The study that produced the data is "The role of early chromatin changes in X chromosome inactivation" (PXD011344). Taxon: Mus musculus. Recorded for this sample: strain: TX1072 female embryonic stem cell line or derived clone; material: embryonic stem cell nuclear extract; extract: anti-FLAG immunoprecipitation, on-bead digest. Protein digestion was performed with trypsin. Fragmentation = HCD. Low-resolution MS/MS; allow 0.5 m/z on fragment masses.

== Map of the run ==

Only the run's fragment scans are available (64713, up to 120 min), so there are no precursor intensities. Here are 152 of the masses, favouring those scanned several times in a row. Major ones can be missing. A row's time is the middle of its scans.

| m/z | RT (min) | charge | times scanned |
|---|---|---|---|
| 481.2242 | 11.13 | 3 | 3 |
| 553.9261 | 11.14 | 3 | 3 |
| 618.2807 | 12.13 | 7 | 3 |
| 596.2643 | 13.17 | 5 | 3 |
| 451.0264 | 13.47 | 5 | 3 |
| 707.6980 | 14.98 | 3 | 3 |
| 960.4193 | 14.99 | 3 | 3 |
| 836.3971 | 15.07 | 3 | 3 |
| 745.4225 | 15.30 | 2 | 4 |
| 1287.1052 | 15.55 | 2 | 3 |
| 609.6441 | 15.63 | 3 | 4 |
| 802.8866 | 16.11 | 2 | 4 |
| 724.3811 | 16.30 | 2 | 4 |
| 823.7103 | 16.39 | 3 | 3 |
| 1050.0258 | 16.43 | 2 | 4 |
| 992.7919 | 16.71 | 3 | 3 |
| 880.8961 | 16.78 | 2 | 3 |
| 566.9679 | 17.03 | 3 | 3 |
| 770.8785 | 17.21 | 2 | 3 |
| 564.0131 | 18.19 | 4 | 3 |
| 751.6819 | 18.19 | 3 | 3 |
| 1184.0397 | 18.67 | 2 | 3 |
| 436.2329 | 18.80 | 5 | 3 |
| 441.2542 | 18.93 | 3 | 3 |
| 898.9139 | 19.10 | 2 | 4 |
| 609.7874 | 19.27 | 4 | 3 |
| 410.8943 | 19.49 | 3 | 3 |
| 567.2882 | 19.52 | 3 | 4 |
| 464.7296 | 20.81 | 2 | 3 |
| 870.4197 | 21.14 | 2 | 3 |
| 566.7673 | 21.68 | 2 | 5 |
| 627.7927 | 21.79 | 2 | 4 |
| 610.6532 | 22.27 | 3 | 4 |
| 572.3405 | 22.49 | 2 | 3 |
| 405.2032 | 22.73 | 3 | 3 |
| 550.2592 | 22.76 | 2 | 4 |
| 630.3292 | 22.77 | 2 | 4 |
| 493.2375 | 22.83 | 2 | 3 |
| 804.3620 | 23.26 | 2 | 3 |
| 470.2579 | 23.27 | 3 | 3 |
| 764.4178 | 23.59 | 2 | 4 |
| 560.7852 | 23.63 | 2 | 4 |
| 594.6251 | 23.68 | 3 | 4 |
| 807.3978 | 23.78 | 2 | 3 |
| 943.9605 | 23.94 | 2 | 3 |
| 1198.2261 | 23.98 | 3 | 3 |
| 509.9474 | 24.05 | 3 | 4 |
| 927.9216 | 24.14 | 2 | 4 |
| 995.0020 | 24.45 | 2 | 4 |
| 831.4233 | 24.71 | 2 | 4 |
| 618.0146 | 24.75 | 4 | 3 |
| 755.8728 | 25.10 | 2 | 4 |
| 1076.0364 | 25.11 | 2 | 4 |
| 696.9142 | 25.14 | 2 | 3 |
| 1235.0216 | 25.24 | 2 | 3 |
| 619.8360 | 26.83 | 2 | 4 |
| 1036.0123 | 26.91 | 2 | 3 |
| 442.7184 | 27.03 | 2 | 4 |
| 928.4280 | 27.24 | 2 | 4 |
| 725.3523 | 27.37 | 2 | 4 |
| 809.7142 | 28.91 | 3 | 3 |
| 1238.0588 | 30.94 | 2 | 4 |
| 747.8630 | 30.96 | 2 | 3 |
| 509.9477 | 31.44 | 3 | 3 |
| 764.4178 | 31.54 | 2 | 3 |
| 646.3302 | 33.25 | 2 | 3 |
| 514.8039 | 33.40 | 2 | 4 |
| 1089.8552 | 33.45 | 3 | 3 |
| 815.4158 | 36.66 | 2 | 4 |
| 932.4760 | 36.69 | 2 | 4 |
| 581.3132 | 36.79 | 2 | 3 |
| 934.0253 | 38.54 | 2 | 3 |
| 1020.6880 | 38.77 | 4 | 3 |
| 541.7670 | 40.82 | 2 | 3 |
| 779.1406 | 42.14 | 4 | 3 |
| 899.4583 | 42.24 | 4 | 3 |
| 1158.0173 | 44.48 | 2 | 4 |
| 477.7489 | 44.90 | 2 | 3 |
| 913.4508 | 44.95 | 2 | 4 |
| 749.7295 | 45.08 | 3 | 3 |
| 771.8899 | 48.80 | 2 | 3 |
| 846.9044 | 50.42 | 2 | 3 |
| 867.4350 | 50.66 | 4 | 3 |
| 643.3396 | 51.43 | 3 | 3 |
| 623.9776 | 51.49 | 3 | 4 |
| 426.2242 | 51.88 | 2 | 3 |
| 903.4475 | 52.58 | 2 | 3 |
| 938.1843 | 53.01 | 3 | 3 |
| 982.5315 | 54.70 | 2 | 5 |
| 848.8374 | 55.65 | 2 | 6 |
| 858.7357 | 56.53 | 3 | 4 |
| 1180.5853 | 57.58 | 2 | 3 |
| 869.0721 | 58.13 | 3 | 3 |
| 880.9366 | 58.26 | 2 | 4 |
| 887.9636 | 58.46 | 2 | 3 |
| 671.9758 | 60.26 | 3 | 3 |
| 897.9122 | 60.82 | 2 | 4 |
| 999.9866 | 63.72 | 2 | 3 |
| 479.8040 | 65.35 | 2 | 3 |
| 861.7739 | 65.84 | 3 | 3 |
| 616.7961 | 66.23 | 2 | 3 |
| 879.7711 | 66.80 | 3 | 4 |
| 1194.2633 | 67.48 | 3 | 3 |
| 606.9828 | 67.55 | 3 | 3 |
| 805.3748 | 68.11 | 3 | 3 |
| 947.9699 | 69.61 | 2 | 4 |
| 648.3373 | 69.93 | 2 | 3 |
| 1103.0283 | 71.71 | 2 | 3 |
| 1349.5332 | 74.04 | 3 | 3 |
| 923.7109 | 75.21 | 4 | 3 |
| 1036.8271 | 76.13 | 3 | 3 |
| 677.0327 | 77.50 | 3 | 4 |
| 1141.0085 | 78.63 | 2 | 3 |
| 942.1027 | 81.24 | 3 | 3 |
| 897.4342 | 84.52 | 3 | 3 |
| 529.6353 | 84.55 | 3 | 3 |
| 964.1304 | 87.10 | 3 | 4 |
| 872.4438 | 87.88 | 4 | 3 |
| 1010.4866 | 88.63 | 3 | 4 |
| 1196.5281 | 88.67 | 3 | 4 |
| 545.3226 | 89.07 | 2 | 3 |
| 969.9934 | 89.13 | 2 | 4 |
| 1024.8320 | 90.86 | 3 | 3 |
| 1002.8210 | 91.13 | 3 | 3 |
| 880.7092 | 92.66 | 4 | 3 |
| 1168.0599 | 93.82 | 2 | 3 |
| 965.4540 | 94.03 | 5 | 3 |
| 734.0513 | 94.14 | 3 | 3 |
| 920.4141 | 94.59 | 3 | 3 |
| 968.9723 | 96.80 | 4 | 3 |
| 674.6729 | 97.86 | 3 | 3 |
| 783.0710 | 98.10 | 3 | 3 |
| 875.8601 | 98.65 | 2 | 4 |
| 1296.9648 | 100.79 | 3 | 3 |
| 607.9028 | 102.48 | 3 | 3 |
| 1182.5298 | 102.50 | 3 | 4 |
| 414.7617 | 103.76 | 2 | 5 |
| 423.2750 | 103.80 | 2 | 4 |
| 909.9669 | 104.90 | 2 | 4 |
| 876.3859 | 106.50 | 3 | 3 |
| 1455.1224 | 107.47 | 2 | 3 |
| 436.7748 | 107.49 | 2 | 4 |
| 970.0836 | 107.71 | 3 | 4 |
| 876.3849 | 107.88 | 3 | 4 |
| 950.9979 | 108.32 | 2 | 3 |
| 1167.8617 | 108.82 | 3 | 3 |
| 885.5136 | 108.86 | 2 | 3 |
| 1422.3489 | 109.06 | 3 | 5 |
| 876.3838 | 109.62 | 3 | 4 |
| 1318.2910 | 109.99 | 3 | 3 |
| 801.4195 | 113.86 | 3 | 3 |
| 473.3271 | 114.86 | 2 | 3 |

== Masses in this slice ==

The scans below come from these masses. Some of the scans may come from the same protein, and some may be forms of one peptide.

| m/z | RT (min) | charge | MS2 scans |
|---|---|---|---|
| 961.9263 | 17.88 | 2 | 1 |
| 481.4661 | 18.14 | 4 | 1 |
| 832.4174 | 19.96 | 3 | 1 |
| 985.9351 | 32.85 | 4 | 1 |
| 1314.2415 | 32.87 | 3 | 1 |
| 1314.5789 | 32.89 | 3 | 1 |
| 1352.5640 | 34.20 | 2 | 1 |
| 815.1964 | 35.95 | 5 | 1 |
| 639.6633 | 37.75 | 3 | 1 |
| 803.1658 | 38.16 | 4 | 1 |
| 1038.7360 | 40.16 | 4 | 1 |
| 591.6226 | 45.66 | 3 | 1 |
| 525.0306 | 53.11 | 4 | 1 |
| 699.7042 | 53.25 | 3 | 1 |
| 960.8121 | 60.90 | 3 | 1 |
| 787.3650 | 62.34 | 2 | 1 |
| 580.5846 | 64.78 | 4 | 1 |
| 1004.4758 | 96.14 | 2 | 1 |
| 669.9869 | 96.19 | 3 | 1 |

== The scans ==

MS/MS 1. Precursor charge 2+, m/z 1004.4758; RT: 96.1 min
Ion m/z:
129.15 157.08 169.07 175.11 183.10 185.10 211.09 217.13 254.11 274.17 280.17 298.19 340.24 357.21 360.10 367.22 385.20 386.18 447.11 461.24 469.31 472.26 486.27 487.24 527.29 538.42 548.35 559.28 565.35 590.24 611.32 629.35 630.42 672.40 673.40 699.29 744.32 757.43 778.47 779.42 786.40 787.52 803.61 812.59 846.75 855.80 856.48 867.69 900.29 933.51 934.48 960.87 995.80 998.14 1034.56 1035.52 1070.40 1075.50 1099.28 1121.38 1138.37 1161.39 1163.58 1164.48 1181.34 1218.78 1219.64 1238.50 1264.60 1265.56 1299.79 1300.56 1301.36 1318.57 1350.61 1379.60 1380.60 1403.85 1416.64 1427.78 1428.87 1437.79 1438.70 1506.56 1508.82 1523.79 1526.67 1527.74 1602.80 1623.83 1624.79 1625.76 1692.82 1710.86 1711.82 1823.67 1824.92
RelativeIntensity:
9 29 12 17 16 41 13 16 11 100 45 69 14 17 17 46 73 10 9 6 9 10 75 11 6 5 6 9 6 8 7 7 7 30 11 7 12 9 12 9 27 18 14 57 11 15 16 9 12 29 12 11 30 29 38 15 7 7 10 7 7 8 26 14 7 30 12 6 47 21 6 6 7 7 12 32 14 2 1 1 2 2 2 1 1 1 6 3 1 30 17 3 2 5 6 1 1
Sequences that fit:
1. SPLSPFDTETFNWPDVR, 0.99
From: Pleckstrin homology domain-containing family G member 3 (Plekhg3, Q4VAC9)
Explained peaks: 274.17 = y2; 486.27 = y4; 385.20 = b4; 298.19 = b3; 812.59 = y13^2+; 1264.60 = y10; 367.22 = b4-H2O; 280.17 = b3-H2O; 185.10 = b2; 1034.56 = y8; 1379.60 = y11; 995.80 = p-H2O^2+; 672.40 = y5; 1623.83 = y13; 157.08 = a2 or y1-H2O; 933.51 = y7; 786.40 = y6; 1163.58 = y9; 1265.56 = y10 iso1; 175.11 = y1; 1624.79 = y13 iso1; 357.21 = a4; 1035.52 = y8 iso1; 1164.48 = y9 iso1; 803.61 = y13-H2O^2+; 1380.60 = y11 iso1; 744.32 = b7; 934.48 = y7 iso1; 487.24 = y4 iso1; 960.87 = y16^2+; 673.40 = y5 iso1; 386.18 = b4 iso1; 469.31 = y4-NH3; 1075.50 = b10; 1318.57 = b12-H2O; 611.32 = b6-H2O; 629.35 = b6; 1526.67 = y12; 1710.86 = y14; 1527.74 = y12 iso1; 1692.82 = y14-H2O; 1602.80 = b14-NH3

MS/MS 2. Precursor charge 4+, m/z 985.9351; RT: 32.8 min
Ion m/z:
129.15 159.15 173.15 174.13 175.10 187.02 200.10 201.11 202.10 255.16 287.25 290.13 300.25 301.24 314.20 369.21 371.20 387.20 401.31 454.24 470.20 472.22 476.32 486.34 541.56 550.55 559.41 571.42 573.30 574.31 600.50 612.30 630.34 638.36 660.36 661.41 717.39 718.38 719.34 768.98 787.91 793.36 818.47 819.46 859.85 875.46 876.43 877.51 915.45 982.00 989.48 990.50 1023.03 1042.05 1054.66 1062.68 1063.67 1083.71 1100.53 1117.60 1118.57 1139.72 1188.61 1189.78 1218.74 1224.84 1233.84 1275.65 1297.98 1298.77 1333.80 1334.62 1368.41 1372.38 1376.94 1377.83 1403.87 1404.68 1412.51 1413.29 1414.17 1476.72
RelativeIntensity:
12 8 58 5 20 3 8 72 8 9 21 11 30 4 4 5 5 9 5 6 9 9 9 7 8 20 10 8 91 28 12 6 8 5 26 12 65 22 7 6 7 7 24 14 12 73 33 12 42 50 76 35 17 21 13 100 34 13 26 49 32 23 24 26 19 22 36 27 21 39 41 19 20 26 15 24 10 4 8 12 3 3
Sequences that fit:
1. SLVSTTSSSGSSRDSHSAMEEPTGSEASAQNGTGSPWDR, 0.99
From: Pleckstrin homology domain-containing family G member 3 (Plekhg3, Q4VAC9)
Explained peaks: 1062.68 = b21^2+; 573.30 = y4; 989.48 = y9; 875.46 = y8; 201.11 = b2; 717.39 = y6; 173.15 = a2; 1117.60 = y10; 1333.80 = b27^2+; 1233.84 = b25^2+; 990.50 = y9 iso1; 876.43 = y8 iso1; 1118.57 = y10 iso1; 300.25 = b3; 574.31 = y4 iso1; 1275.65 = y12; 660.36 = y5; 1100.53 = y10-NH3; 818.47 = y7; 1188.61 = y11; 1139.72 = y22^2+; 718.38 = y6 iso1; 1297.98 = b26^2+; 287.25 = y4^2+; 1042.05 = b32^3+; 175.10 = y1; 1023.03 = b31^3+; 819.46 = y7 iso1; 661.41 = y5 iso1; 290.13 = y2; 559.41 = y10^2+; 1403.87 = b29-H2O^2+; 387.20 = b4; 476.32 = y3; 1412.51 = b29^2+; 159.15 = immonium W; 571.42 = b6-H2O; 454.24 = b10^2+; 638.36 = y12^2+; 369.21 = b4-H2O; 1476.72 = b30^2+

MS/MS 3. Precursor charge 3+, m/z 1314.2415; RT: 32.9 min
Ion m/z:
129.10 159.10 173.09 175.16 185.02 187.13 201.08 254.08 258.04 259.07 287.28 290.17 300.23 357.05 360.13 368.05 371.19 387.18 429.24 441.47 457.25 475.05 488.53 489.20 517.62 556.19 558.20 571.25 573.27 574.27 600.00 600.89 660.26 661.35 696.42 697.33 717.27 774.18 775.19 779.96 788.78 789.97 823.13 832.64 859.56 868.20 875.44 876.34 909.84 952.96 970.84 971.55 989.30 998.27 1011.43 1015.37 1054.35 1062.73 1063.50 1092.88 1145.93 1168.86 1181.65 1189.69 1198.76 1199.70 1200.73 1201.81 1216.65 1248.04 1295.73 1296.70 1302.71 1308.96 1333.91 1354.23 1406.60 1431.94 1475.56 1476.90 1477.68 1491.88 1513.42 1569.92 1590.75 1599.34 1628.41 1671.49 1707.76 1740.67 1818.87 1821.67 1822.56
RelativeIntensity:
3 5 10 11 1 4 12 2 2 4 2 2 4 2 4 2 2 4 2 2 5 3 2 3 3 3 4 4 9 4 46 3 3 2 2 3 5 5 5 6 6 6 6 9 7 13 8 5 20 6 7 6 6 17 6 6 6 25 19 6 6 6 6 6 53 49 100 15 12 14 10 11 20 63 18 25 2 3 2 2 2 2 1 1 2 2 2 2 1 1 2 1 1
The same neutral mass as scan 2, in a different charge state and at about the same time. The peaks in common include that scan's b21^2+, b27^2+, y1, y2, y4, y5, y6 and y8.
Sequences that fit:
1. SLVSTTSSSGSSRDSHSAMEEPTGSEASAQNGTGSPWDR, 0.99
From: Pleckstrin homology domain-containing family G member 3 (Plekhg3, Q4VAC9)
Explained peaks: 1062.73 = b21^2+; 909.84 = y18^2+; 1333.91 = b27^2+; 998.27 = b20^2+; 868.20 = b18^2+; 201.08 = b2; 175.16 = y1; 173.09 = a2; 832.64 = b17^2+; 573.27 = y4; 875.44 = y8; 971.55 = y9-H2O; 159.10 = immonium W; 876.34 = y8 iso1; 717.27 = y6; 574.27 = y4 iso1; 387.18 = b4; 571.25 = b6-H2O; 300.23 = b3; 660.26 = y5; 556.19 = y4-NH3; 1475.56 = y14; 290.17 = y2

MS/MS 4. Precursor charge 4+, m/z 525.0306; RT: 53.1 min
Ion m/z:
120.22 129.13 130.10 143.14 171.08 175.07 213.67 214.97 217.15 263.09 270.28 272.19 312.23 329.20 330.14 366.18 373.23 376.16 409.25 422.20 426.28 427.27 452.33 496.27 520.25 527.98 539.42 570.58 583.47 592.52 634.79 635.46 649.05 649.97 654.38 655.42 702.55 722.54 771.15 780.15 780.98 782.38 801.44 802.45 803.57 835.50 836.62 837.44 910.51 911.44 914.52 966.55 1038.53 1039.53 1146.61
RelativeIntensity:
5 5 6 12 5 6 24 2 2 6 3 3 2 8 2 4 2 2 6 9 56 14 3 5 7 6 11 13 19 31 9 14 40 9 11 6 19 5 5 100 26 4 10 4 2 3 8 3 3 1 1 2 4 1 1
Sequences that fit:
1. RPGSSRPASWTLFDLPGPR, 0.90
From: Pleckstrin homology domain-containing family G member 3 (Plekhg3, Q4VAC9)
Explained peaks: 780.15 = b14^2+; 426.28 = y4; 649.05 = b12^2+; 592.52 = b11^2+; 213.67 = y4^2+; 583.47 = b11-H2O^2+; 427.27 = y4 iso1; 654.38 = y6; 539.42 = y5; 801.44 = y7; 836.62 = b15^2+; 329.20 = y3; 409.25 = y4-NH3; 655.42 = y6 iso1; 175.07 = y1; 120.22 = immonium F; 722.54 = b13^2+; 129.13 = a1; 802.45 = y7 iso1; 272.19 = y2; 270.28 = y5^2+; 312.23 = y3-NH3; 914.52 = y8

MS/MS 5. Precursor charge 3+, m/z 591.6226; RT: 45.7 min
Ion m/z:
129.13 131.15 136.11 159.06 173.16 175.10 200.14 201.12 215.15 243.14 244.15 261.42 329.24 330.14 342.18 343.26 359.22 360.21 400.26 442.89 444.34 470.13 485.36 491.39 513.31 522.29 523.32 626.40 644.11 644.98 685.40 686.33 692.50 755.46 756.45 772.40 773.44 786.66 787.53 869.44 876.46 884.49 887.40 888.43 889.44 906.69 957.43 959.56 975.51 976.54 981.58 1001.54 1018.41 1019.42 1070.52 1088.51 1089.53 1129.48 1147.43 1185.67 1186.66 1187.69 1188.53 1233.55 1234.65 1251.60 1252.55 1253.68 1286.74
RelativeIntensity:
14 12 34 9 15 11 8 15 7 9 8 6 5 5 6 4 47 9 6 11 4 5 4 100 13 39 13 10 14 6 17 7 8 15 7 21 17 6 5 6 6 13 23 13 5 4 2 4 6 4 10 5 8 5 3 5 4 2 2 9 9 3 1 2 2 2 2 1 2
Sequences that fit:
1. AKEAILEMDSYYPSR, 0.99
From: Pleckstrin homology domain-containing family G member 3 (Plekhg3, Q4VAC9)
Explained peaks: 359.22 = y3; 522.29 = y4; 136.11 = immonium Y; 887.40 = y7; 772.40 = y6; 685.40 = y5; 755.46 = b7; 523.32 = y4 iso1; 888.43 = y7 iso1; 513.31 = b5; 175.10 = y1; 626.40 = b6; 360.21 = y3 iso1; 1018.41 = y8; 200.14 = b2; 686.33 = y5 iso1; 342.18 = y3-NH3; 400.26 = b4; 329.24 = b3; 1001.54 = b9; 1088.51 = b10; 1019.42 = y8 iso1; 485.36 = a5; 1089.53 = b10 iso1; 1070.52 = b10-H2O; 1147.43 = y9; 1251.60 = b11; 1233.55 = b11-H2O; 1129.48 = y9-H2O; 1252.55 = b11 iso1

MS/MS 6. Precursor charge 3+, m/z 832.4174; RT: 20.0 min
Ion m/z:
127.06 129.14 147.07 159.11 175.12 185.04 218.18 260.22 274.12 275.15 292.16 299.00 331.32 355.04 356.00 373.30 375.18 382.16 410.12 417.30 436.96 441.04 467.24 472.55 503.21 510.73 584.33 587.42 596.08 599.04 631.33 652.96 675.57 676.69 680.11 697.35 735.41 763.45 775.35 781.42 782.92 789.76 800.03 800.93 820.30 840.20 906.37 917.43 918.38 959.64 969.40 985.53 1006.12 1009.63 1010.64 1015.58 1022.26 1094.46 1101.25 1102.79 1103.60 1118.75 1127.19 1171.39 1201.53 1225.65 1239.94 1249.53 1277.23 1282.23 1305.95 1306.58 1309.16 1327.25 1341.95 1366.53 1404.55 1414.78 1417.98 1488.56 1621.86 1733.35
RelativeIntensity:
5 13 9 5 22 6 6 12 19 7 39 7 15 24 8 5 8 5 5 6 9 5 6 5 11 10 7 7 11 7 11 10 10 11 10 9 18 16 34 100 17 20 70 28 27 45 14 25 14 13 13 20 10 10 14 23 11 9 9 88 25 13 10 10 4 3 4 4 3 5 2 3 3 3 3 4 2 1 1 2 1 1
Sequences that fit:
1. GPHPSSTVGLEEDSGKESSSPVALK, 0.99
From: Pleckstrin homology domain-containing family G member 3 (Plekhg3, Q4VAC9)
Explained peaks: 1102.79 = y11 or y22^2+; 292.16 = b3; 775.35 = y23-H2O^3+; 820.30 = b9; 917.43 = y9; 789.76 = b16^2+; 274.12 = b3-H2O; 735.41 = a8 or y22^3+; 763.45 = b8; 331.32 = y3; 1010.64 = y20^2+; 918.38 = y9 iso1; 1118.75 = b23^2+; 129.14 = y1-H2O; 260.22 = y2; 652.96 = y13^2+; 1171.39 = y23^2+; 147.07 = y1; 599.04 = b18^3+; 467.24 = b10^2+; 127.06 = a2; 382.16 = b8^2+; 1306.58 = b13

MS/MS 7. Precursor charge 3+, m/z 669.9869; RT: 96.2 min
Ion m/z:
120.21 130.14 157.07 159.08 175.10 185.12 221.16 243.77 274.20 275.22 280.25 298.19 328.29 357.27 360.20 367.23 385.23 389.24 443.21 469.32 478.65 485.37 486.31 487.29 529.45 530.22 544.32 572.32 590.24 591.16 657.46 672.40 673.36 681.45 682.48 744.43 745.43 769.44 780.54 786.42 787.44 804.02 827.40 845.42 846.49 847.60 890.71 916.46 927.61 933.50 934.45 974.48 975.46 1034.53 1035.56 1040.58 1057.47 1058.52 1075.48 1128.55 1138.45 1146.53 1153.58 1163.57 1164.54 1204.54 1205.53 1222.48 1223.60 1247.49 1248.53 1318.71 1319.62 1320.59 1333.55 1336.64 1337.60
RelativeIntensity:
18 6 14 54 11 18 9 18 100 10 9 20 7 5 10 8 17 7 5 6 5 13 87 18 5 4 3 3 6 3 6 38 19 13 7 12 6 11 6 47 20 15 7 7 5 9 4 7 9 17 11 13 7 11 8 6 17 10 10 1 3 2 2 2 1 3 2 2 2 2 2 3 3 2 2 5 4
Same neutral mass as scan 1, in a different charge state and at about the same time. The peaks in common include scan 1's y1, y2, y4, y5, y6, y7, y8 and y9.
Sequences that fit:
1. SPLSPFDTETFNWPDVR, 0.99
From: Pleckstrin homology domain-containing family G member 3 (Plekhg3, Q4VAC9)
Explained peaks: 274.20 = y2; 486.31 = y4; 159.08 = immonium W; 786.42 = y6; 672.40 = y5; 787.44 = y6 iso1; 298.19 = b3; 673.36 = y5 iso1; 185.12 = b2; 120.21 = immonium F; 487.29 = y4 iso1; 243.77 = y4^2+; 1057.47 = b10-H2O; 933.50 = y7; 385.23 = b4; 157.07 = a2 or y1-H2O; 681.45 = y11-H2O^2+; 974.48 = b9; 744.43 = b7; 175.10 = y1; 934.45 = y7 iso1; 769.44 = y6-NH3; 1034.53 = y8; 1075.48 = b10; 1058.52 = b10-H2O iso1; 280.25 = b3-H2O; 367.23 = b4-H2O; 1035.56 = y8 iso1; 845.42 = b8; 975.46 = b9 iso1; 827.40 = b8-H2O; 389.24 = y3; 916.46 = y7-NH3; 469.32 = y4-NH3; 745.43 = b7 iso1; 1336.64 = b12; 529.45 = b10-H2O^2+; 357.27 = a4; 846.49 = b8 iso1; 1337.60 = b12 iso1; 1319.62 = b12-NH3; 1204.54 = b11-H2O; 1318.71 = b12-H2O; 1205.53 = b11-H2O iso1; 1163.57 = y9; 1146.53 = y9-NH3; 1222.48 = b11; 1320.59 = b12-NH3 iso1; 1223.60 = b11 iso1; 1164.54 = y9 iso1

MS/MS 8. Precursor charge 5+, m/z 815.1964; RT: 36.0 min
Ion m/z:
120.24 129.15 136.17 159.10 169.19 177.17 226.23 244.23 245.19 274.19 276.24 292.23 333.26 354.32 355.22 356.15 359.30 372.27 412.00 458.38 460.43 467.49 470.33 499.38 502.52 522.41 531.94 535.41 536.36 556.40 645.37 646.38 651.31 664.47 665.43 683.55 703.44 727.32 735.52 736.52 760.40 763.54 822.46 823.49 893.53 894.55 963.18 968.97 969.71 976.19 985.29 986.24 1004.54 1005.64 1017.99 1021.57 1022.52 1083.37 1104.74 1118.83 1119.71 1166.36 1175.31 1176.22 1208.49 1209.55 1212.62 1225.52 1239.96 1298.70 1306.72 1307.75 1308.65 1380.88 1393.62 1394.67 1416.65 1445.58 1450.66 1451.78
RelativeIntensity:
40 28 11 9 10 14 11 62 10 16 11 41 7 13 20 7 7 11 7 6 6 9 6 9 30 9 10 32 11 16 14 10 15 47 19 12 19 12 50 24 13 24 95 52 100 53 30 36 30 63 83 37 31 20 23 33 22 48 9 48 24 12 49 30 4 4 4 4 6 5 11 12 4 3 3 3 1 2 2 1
Compared with scan 6, the neutral mass is about 1576.72 Da heavier. Recurring here: that scan's b3, b8, b10^2+, b13 and b23^2+.
Sequences that fit:
1. GPHPSSTVGLEEDSGKESSSPVALKGQGQGFQASAEYQPK, 0.99
From: Pleckstrin homology domain-containing family G member 3 (Plekhg3, Q4VAC9)
Explained peaks: 893.53 = y8; 822.46 = y7; 985.29 = b20^2+; 976.19 = b20-H2O^2+; 244.23 = y2; 894.55 = y8 iso1; 823.49 = y7 iso1; 735.52 = y6; 1175.31 = b24^2+; 1118.83 = b23^2+; 1083.37 = b22^2+; 664.47 = y5 or b7; 292.23 = b3; 120.24 = immonium F; 968.97 = b30^3+; 1021.57 = y9; 535.41 = y4; 1004.54 = y29^3+ or y9-NH3; 129.15 = y1-H2O; 763.54 = b8; 736.52 = y6 iso1; 1017.99 = b31^3+; 1022.52 = y9 iso1; 355.22 = y3-NH3; 274.19 = b3-H2O; 354.32 = y3-H2O; 760.40 = y22^3+; 1166.36 = b24-H2O^2+; 372.27 = y3; 536.36 = y4 iso1; 1306.72 = b13; 136.17 = immonium Y; 226.23 = y2-H2O; 531.94 = b11^2+; 467.49 = b10^2+; 412.00 = y7^2+; 458.38 = b5-H2O; 1225.52 = y11; 1394.67 = b14 iso1; 1393.62 = b14; 1450.66 = b15; 1451.78 = b15 iso1

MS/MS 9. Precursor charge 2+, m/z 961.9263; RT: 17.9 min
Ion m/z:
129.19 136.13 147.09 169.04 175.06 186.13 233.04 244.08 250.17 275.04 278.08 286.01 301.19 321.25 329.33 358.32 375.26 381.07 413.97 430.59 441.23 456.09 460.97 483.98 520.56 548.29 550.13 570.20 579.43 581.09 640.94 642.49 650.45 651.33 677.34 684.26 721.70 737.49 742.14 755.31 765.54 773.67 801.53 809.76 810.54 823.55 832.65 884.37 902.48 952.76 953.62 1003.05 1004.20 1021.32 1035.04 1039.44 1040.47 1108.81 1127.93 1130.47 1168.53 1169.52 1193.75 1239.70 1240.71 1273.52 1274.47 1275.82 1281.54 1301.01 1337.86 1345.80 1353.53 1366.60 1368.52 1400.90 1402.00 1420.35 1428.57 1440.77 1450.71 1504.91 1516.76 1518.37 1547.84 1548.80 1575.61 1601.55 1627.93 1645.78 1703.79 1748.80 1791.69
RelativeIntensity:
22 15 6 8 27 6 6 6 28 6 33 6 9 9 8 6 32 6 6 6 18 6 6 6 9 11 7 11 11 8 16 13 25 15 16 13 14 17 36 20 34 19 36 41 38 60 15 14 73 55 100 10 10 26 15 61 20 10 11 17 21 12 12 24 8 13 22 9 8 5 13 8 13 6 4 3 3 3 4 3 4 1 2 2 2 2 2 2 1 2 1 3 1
Sequences that fit:
1. NYYENAEHHDAGFSIR, 0.99
From: Pleckstrin homology domain-containing family G member 3 (Plekhg3, Q4VAC9)
Explained peaks: 902.48 = y8; 1039.44 = y9; 823.55 = y14^2+; 952.76 = p-H2O^2+; 742.14 = y13^2+; 765.54 = y7; 278.08 = b2; 375.26 = y3; 250.17 = a2; 175.06 = y1; 1021.32 = b8; 650.45 = y6; 1239.70 = y11; 1168.53 = y10; 1040.47 = y9 iso1; 755.31 = b6; 441.23 = b3; 737.49 = b6-H2O; 1130.47 = a9; 677.34 = y12^2+; 136.13 = immonium Y; 884.37 = b7; 1273.52 = b10; 1353.53 = y12; 684.26 = b5; 1169.52 = y10 iso1; 570.20 = b4; 579.43 = y5; 520.56 = y9^2+; 1240.71 = y11 iso1; 358.32 = y3-NH3; 1748.80 = b15; 1548.80 = b13; 1645.78 = y14

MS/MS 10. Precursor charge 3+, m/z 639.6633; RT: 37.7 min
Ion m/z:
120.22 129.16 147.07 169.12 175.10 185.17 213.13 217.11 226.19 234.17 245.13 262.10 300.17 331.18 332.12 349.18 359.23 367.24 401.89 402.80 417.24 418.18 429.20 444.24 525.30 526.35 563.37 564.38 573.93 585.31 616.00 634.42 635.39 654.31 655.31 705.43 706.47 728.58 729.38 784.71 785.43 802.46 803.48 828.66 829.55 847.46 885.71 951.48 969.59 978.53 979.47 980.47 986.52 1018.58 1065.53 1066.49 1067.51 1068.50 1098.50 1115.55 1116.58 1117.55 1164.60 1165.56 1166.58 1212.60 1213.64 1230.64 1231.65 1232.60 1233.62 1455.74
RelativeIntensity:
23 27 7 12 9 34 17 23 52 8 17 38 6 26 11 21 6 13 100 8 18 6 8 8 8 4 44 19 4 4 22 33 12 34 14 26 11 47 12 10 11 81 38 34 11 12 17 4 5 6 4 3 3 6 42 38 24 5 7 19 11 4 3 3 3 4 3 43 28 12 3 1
Sequences that fit:
1. FNSLPKPDSEPAAPVGYK, 0.99
From: Pleckstrin homology domain-containing family G member 3 (Plekhg3, Q4VAC9)
Explained peaks: 401.89 = y8^2+; 802.46 = y8; 728.58 = y14^2+; 563.37 = y5; 1230.64 = y12; 262.10 = b2; 803.48 = y8 iso1; 828.66 = y16^2+; 634.42 = y6; 1231.65 = y12 iso1; 129.16 = y1-H2O; 331.18 = b3-H2O; 705.43 = y7; 616.00 = y12^2+; 349.18 = b3; 564.38 = y5 iso1; 1115.55 = b10; 885.71 = y17^2+; 245.13 = b2-NH3; 367.24 = y3; 635.39 = y6 iso1; 706.47 = y7 iso1; 1116.58 = b10 iso1; 175.10 = b3^2+ or y3-H2O^2+; 234.17 = a2; 444.24 = b4-H2O; 147.07 = y1; 1098.50 = b10-NH3; 1018.58 = y10; 969.59 = b9-NH3; 1212.60 = b11; 986.52 = b9; 1455.74 = y14

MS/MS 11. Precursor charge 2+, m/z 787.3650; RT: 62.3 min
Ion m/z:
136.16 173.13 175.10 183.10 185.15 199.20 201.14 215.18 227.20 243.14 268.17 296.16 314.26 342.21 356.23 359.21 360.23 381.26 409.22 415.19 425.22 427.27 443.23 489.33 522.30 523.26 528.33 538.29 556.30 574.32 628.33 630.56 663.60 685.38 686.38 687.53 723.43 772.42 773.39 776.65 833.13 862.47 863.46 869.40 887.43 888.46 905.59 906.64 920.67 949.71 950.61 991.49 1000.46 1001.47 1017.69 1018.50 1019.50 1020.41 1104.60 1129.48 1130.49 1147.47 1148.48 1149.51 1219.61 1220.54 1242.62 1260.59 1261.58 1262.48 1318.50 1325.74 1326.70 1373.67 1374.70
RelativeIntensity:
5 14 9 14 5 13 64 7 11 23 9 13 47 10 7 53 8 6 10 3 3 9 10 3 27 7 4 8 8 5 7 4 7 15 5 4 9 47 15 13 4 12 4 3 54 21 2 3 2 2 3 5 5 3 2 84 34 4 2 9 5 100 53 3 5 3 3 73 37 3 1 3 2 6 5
Against scan 5, this peptide measures about 199.13 Da lighter. Shared peaks include that scan's y1, y3, y4, y5, y6, y7, y8 and y9. Moved by the same mass: scan 5's b4 to 201.14 (b2 here), b5 to 314.26 (b3 here), b6 to 427.27 (b4 here), b7 to 556.30 (b5 here).
Sequences that fit:
1. EAILEMDSYYPSR, 0.99
From: Pleckstrin homology domain-containing family G member 3 (Plekhg3, Q4VAC9)
Explained peaks: 1147.47 = y9; 1018.50 = y8; 1260.59 = y10; 201.14 = b2; 887.43 = y7; 359.21 = y3; 1148.48 = y9 iso1; 772.42 = y6; 314.26 = b3; 1261.58 = y10 iso1; 1019.50 = y8 iso1; 522.30 = y4; 888.46 = y7 iso1; 773.39 = y6 iso1; 685.38 = y5; 173.13 = a2; 183.10 = b2-H2O; 296.16 = b3-H2O; 342.21 = y3-NH3; 409.22 = b4-H2O; 1129.48 = y9-H2O; 427.27 = b4; 175.10 = y1; 538.29 = b5-H2O; 360.23 = y3 iso1; 556.30 = b5; 523.26 = y4 iso1; 1373.67 = y11; 1374.70 = y11 iso1; 136.16 = immonium Y; 574.32 = y9^2+; 686.38 = y5 iso1; 1000.46 = y8-H2O; 528.33 = a5; 869.40 = y7-H2O; 1242.62 = y10-H2O

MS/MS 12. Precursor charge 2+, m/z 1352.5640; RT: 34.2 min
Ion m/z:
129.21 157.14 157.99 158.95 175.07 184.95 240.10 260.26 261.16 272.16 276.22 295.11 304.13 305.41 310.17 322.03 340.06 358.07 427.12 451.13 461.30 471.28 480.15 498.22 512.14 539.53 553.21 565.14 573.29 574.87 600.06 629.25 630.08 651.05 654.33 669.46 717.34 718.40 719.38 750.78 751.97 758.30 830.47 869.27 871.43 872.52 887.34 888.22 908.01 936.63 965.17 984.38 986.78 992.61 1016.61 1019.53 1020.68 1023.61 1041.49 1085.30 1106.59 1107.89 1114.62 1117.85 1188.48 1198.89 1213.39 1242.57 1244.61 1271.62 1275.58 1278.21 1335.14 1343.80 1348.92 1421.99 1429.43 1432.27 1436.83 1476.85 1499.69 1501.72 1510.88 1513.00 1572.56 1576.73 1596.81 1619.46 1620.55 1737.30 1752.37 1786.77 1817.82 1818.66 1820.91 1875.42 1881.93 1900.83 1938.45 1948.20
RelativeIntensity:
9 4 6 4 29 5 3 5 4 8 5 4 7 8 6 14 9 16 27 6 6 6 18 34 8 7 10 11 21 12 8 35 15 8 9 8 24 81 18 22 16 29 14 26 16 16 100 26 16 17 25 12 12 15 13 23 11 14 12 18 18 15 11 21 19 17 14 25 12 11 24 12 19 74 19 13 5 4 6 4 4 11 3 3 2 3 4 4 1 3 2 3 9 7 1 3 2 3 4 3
Against scan 2, the neutral mass is about 1236.60 Da lighter. The peaks in common include that scan's y4, y6, y11 and y12.
Sequences that fit:
1. DSHSAMEEPTGSEASAQNGTGSPWDR, 0.99
From: Pleckstrin homology domain-containing family G member 3 (Plekhg3, Q4VAC9)
Explained peaks: 887.34 = b8; 1343.80 = p-H2O^2+; 629.25 = b6; 498.22 = b5; 175.07 = a2 or y1; 758.30 = b7; 427.12 = b4; 869.27 = b8-H2O; 888.22 = b8 iso1; 1242.57 = y24-H2O^2+; 965.17 = y19-H2O^2+; 1275.58 = y12; 717.34 = y6; 573.29 = y4; 1188.48 = y11; 1085.30 = b10; 480.15 = b5-H2O; 630.08 = b6 iso1; 322.03 = b3-H2O; 984.38 = b9; 340.06 = b3; 1817.82 = y18; 272.16 = y2-H2O; 1818.66 = y18 iso1; 1429.43 = b14; 184.95 = b2-H2O; 157.14 = y1-H2O

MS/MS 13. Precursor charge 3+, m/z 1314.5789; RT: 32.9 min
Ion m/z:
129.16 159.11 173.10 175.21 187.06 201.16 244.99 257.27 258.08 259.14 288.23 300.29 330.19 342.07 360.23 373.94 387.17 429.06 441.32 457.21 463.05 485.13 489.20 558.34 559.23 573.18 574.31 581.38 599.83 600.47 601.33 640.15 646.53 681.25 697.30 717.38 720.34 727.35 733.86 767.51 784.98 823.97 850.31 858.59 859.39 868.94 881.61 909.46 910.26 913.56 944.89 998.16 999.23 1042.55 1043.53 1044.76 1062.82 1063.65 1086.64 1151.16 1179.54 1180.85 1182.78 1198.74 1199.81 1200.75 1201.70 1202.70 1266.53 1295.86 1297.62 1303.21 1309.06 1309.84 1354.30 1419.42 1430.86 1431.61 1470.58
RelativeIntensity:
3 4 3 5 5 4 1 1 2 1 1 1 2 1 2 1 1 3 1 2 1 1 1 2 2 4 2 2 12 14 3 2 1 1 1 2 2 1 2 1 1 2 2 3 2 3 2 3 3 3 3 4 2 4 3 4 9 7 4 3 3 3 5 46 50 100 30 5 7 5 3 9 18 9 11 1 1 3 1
Sequences that fit:
1. SLVSTTSSSGSSRDSHSAMEEPTGSEASAQNGTGSPWDR picked at isotope +1, 0.90
From: Pleckstrin homology domain-containing family G member 3 (Plekhg3, Q4VAC9)
Explained peaks: 1062.82 = b21^2+; 175.21 = y1; 159.11 = immonium W; 573.18 = y4; 998.16 = b20^2+; 201.16 = b2; 173.10 = a2; 909.46 = y18^2+; 717.38 = y6; 559.23 = y10^2+; 574.31 = y4 iso1

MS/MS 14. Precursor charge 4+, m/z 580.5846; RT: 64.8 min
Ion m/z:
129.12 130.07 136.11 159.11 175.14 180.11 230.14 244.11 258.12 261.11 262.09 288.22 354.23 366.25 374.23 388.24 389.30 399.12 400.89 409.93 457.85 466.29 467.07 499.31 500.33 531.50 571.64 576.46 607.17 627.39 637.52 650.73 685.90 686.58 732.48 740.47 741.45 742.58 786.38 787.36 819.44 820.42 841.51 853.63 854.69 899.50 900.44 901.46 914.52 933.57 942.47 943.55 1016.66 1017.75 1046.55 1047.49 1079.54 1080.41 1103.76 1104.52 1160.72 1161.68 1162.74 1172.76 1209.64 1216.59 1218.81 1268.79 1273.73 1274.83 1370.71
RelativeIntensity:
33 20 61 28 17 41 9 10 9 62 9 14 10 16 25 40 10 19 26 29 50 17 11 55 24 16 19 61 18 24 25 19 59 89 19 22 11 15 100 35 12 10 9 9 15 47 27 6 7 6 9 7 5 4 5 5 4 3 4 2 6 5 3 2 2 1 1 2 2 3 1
Sequences that fit:
1. QELLQHSLPLGSYLLKPVQR, 0.99
From: Pleckstrin homology domain-containing family G member 3 (Plekhg3, Q4VAC9)
Explained peaks: 786.38 = y14^2+; 576.46 = p-H2O^4+; 136.11 = immonium Y; 685.90 = y12^2+; 499.31 = y4; 457.85 = y12^3+; 637.52 = y11^2+; 627.39 = y5; 500.33 = y4 iso1; 740.47 = y6; 650.73 = y17^3+; 732.48 = b6-NH3; 466.29 = b4-H2O; 175.14 = y1; 854.69 = y15^2+; 742.58 = y13^2+; 819.44 = b7-NH3; 741.45 = y6 iso1; 354.23 = b3-NH3; 853.63 = y7; 258.12 = b2; 230.14 = a2; 1160.72 = y10; 1046.55 = b9; 1161.68 = y10 iso1; 1016.66 = y8; 1017.75 = y8 iso1; 1103.76 = y9; 1273.73 = y11; 1216.59 = b11; 1370.71 = y12

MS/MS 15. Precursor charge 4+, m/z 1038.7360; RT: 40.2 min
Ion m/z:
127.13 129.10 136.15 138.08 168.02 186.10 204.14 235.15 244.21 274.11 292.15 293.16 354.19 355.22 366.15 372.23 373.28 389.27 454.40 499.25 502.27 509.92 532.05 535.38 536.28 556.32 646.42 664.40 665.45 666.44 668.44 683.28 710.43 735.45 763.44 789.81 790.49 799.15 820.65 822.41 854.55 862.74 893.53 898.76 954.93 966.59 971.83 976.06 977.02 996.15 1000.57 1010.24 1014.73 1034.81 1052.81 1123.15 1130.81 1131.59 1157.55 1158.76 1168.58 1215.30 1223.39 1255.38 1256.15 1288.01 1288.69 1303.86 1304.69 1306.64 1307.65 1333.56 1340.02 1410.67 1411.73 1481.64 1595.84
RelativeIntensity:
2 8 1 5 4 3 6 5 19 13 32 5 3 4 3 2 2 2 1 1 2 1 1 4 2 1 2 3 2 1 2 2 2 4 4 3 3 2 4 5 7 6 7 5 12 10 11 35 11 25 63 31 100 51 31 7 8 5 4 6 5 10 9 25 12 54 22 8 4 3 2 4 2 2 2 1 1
Compared with scan 8, this peptide measures about 79.97 Da heavier. Shared peaks include that scan's b3, b8, b13, y2, y4, y6, y7 and y8. Moved by the same mass, divided by the ion's charge: scan 8's b22^2+ to 1123.15, b23^2+ to 1158.76, b24^2+ to 1215.30.
Sequences that fit:
1. GPHPSSTVGLEEDSGKESSS(ph)PVALKGQGQGFQASAEYQPK, 0.65
2. GPHPSSTVGLEEDSGKESS(ph)SPVALKGQGQGFQASAEYQPK, 0.15
3. GPHPSSTVGLEEDSGKES(ph)SSPVALKGQGQGFQASAEYQPK, 0.10
From: Pleckstrin homology domain-containing family G member 3 (Plekhg3, Q4VAC9)
Explained peaks for the leading candidate: 1014.73 = p-H3PO4^4+; 1288.01 = y24^2+ or y37^3+; 976.06 = b20-H3PO4^2+; 292.15 = b3; 1052.81 = y20^2+; 1288.69 = b13-H2O; 244.21 = y2; 274.11 = b3-H2O; 954.93 = y18^2+; 1215.30 = b24^2+; 1223.39 = y23^2+; 1130.81 = y22-H3PO4^2+ or y32^3+; 129.10 = y1-H2O; 1123.15 = b22^2+; 854.55 = b17^2+; 893.53 = y8; 1158.76 = b23^2+; 822.41 = y7; 1168.58 = y10; 763.44 = b8; 735.45 = y6; 535.38 = y4; 355.22 = y3-NH3; 1333.56 = y38^3+; 1306.64 = b13; 354.19 = y3-H2O; 1410.67 = y13; 1411.73 = y13 iso1

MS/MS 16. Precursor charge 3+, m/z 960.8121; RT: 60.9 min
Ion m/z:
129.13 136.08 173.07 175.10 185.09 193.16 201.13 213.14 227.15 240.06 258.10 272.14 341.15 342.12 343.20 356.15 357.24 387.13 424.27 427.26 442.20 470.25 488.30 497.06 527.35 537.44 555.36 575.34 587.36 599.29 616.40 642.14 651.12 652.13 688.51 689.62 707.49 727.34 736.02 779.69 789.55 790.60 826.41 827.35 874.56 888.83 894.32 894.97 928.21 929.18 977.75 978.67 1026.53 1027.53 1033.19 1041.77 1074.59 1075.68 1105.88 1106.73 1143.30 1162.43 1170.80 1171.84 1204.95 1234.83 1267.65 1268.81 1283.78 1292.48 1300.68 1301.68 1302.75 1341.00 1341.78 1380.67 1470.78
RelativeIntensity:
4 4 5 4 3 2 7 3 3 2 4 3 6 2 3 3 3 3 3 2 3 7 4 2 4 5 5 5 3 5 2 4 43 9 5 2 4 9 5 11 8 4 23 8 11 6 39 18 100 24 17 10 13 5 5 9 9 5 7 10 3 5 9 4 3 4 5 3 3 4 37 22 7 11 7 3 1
Sequences that fit:
1. VTPDQEEQVPSISGLPEEAGELSGGKAR, 0.99
From: Pleckstrin homology domain-containing family G member 3 (Plekhg3, Q4VAC9)
Explained peaks: 928.21 = y19^2+; 651.12 = y13^2+; 894.32 = y26^3+; 1300.68 = y13; 1301.68 = y13 iso1; 894.97 = b17-H2O^2+; 977.75 = y20^2+; 1026.53 = b9; 779.69 = y16^2+; 1341.00 = y26^2+; 874.56 = y9; 727.34 = y15-H2O^2+ or y15-NH3^2+; 1170.80 = y23^2+; 1041.77 = y21^2+; 1074.59 = y11; 201.13 = b2; 1027.53 = b9 iso1; 173.07 = a2; 1075.68 = y11 iso1; 688.51 = y7; 575.34 = y6; 736.02 = y15^2+; 707.49 = y14^2+; 488.30 = y5; 1234.83 = y24^2+; 175.10 = y1; 689.62 = y7 iso1; 1470.78 = y15

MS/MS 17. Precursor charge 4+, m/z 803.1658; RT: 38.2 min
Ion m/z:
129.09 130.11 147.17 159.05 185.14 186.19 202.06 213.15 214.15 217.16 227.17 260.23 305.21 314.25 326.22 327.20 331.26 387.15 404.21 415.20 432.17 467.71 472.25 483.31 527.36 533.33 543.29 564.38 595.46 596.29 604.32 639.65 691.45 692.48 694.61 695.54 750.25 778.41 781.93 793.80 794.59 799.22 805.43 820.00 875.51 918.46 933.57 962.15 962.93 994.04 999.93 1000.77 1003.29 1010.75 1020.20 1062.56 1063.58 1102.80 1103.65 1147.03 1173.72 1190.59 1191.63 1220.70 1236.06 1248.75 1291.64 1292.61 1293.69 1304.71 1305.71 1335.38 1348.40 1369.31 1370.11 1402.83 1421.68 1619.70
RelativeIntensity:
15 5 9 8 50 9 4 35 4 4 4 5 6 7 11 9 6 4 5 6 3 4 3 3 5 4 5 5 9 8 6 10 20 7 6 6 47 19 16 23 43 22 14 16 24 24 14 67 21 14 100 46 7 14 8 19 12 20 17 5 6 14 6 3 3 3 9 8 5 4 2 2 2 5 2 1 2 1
Sequences that fit:
1. VIIMEKGPHPSSTVGLEEDSGKESSSPVALK picked at isotope +1, 0.90
From: Pleckstrin homology domain-containing family G member 3 (Plekhg3, Q4VAC9)
Explained peaks: 999.93 = y29^3+; 962.15 = y28^3+; 185.14 = a2; 213.15 = b2; 918.46 = y27^3+; 875.51 = y26^3+; 1102.80 = y11 or b10; 781.93 = y15^2+; 1010.75 = y20^2+ or b19^2+; 326.22 = b3; 147.17 = y1; 595.46 = b11^2+ or y12^2+; 314.25 = y3-NH3; 331.26 = y3; 527.36 = y5; 260.23 = y2; 1147.03 = b22^2+; 1304.71 = y13; 1305.71 = y13 iso1

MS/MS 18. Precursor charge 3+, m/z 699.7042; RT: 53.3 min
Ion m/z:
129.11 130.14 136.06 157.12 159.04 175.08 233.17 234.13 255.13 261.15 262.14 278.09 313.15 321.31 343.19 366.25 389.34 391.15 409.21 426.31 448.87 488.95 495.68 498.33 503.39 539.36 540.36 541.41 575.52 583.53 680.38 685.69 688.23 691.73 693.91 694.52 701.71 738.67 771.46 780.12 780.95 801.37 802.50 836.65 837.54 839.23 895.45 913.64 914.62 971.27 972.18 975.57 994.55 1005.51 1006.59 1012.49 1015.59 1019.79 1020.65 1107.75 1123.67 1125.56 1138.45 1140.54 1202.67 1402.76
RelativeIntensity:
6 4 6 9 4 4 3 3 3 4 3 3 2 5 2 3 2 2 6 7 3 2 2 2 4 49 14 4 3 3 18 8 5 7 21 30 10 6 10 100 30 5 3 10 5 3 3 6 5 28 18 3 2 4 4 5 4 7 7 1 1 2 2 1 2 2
The same neutral mass as scan 4, in a different charge state and at about the same time. Recurring here: scan 4's b14^2+, b15^2+, y1, y4, y5 and y7.
Sequences that fit:
1. RPGSSRPASWTLFDLPGPR, 0.99
From: Pleckstrin homology domain-containing family G member 3 (Plekhg3, Q4VAC9)
Explained peaks: 780.12 = b14^2+; 539.36 = y5; 971.27 = y18^2+; 693.91 = p-H2O^3+; 680.38 = y12^2+; 540.36 = y5 iso1; 836.65 = b15^2+; 157.12 = y1-H2O; 426.31 = y4; 129.11 = a1; 409.21 = y4-NH3; 321.31 = b6^2+; 801.37 = y7; 159.04 = immonium W; 175.08 = y1; 1015.59 = y9; 802.50 = y7 iso1; 255.13 = y2-NH3

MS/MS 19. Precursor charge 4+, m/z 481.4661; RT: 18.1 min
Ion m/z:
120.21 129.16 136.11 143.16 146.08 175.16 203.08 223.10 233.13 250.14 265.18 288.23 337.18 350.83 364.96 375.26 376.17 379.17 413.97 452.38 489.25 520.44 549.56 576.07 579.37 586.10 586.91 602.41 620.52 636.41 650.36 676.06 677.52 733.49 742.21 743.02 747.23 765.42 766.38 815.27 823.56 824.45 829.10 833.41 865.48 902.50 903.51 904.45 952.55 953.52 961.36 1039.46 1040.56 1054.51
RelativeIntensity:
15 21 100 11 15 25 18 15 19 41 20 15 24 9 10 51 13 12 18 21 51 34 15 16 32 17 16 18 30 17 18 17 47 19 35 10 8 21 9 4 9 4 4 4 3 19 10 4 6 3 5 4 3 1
The same neutral mass as scan 9, in a different charge state and at about the same time. The peaks in common include that scan's y6, y7, y8, y9, y9^2+, y12^2+, y13^2+ and y14^2+.
Sequences that fit:
1. NYYENAEHHDAGFSIR, 0.99
From: Pleckstrin homology domain-containing family G member 3 (Plekhg3, Q4VAC9)
Explained peaks: 136.11 = immonium Y; 375.26 = y3; 677.52 = y12^2+; 250.14 = a2; 742.21 = y13^2+; 520.44 = y9^2+; 579.37 = y5; 620.52 = y11^2+; 175.16 = y1; 765.42 = y7; 902.50 = y8; 413.97 = y11^3+; 650.36 = y6; 549.56 = y14^3+; 288.23 = y2; 120.21 = immonium F; 376.17 = y3 iso1; 903.51 = y8 iso1; 823.56 = y14^2+; 766.38 = y7 iso1; 1039.46 = y9; 1040.56 = y9 iso1

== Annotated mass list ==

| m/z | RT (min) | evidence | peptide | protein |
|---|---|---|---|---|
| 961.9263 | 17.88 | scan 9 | NYYENAEHHDAGFSIR | Plekhg3 |
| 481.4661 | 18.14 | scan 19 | NYYENAEHHDAGFSIR | Plekhg3 |
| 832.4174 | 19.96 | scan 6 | GPHPSSTVGLEEDSGKESSSPVALK | Plekhg3 |
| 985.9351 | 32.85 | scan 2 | SLVSTTSSSGSSRDSHSAMEEPTGSEASAQNGTGSPWDR | Plekhg3 |
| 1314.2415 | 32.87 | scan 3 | SLVSTTSSSGSSRDSHSAMEEPTGSEASAQNGTGSPWDR | Plekhg3 |
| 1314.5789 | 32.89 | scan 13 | SLVSTTSSSGSSRDSHSAMEEPTGSEASAQNGTGSPWDR picked at isotope +1 | Plekhg3 |
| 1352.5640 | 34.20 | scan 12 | DSHSAMEEPTGSEASAQNGTGSPWDR | Plekhg3 |
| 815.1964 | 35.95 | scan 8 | GPHPSSTVGLEEDSGKESSSPVALKGQGQGFQASAEYQPK | Plekhg3 |
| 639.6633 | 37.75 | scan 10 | FNSLPKPDSEPAAPVGYK | Plekhg3 |
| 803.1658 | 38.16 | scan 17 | VIIMEKGPHPSSTVGLEEDSGKESSSPVALK picked at isotope +1 | Plekhg3 |
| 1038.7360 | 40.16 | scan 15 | GPHPSSTVGLEEDSGKESSS(ph)PVALKGQGQGFQASAEYQPK (site uncertain) | Plekhg3 |
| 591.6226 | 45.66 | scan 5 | AKEAILEMDSYYPSR | Plekhg3 |
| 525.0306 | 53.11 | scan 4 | RPGSSRPASWTLFDLPGPR | Plekhg3 |
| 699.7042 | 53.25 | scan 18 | RPGSSRPASWTLFDLPGPR | Plekhg3 |
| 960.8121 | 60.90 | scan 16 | VTPDQEEQVPSISGLPEEAGELSGGKAR | Plekhg3 |
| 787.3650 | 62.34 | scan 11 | EAILEMDSYYPSR | Plekhg3 |
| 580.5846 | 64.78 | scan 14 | QELLQHSLPLGSYLLKPVQR | Plekhg3 |
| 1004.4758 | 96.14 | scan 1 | SPLSPFDTETFNWPDVR | Plekhg3 |
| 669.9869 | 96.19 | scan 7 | SPLSPFDTETFNWPDVR | Plekhg3 |

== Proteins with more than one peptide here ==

- Scans 1, 2, 3, 4, 5, 6, 7, 8, 9, 10, 11, 12, 13, 14, 15, 16, 17, 18 and 19: 13 peptides of Pleckstrin homology domain-containing family G member 3 (Plekhg3, Q4VAC9). These scans cover residues 18-56, 211-230, 405-419, 843-858, 878-914, 1072-1099, 1155-1171 and 1266-1311 of its 1341 residues.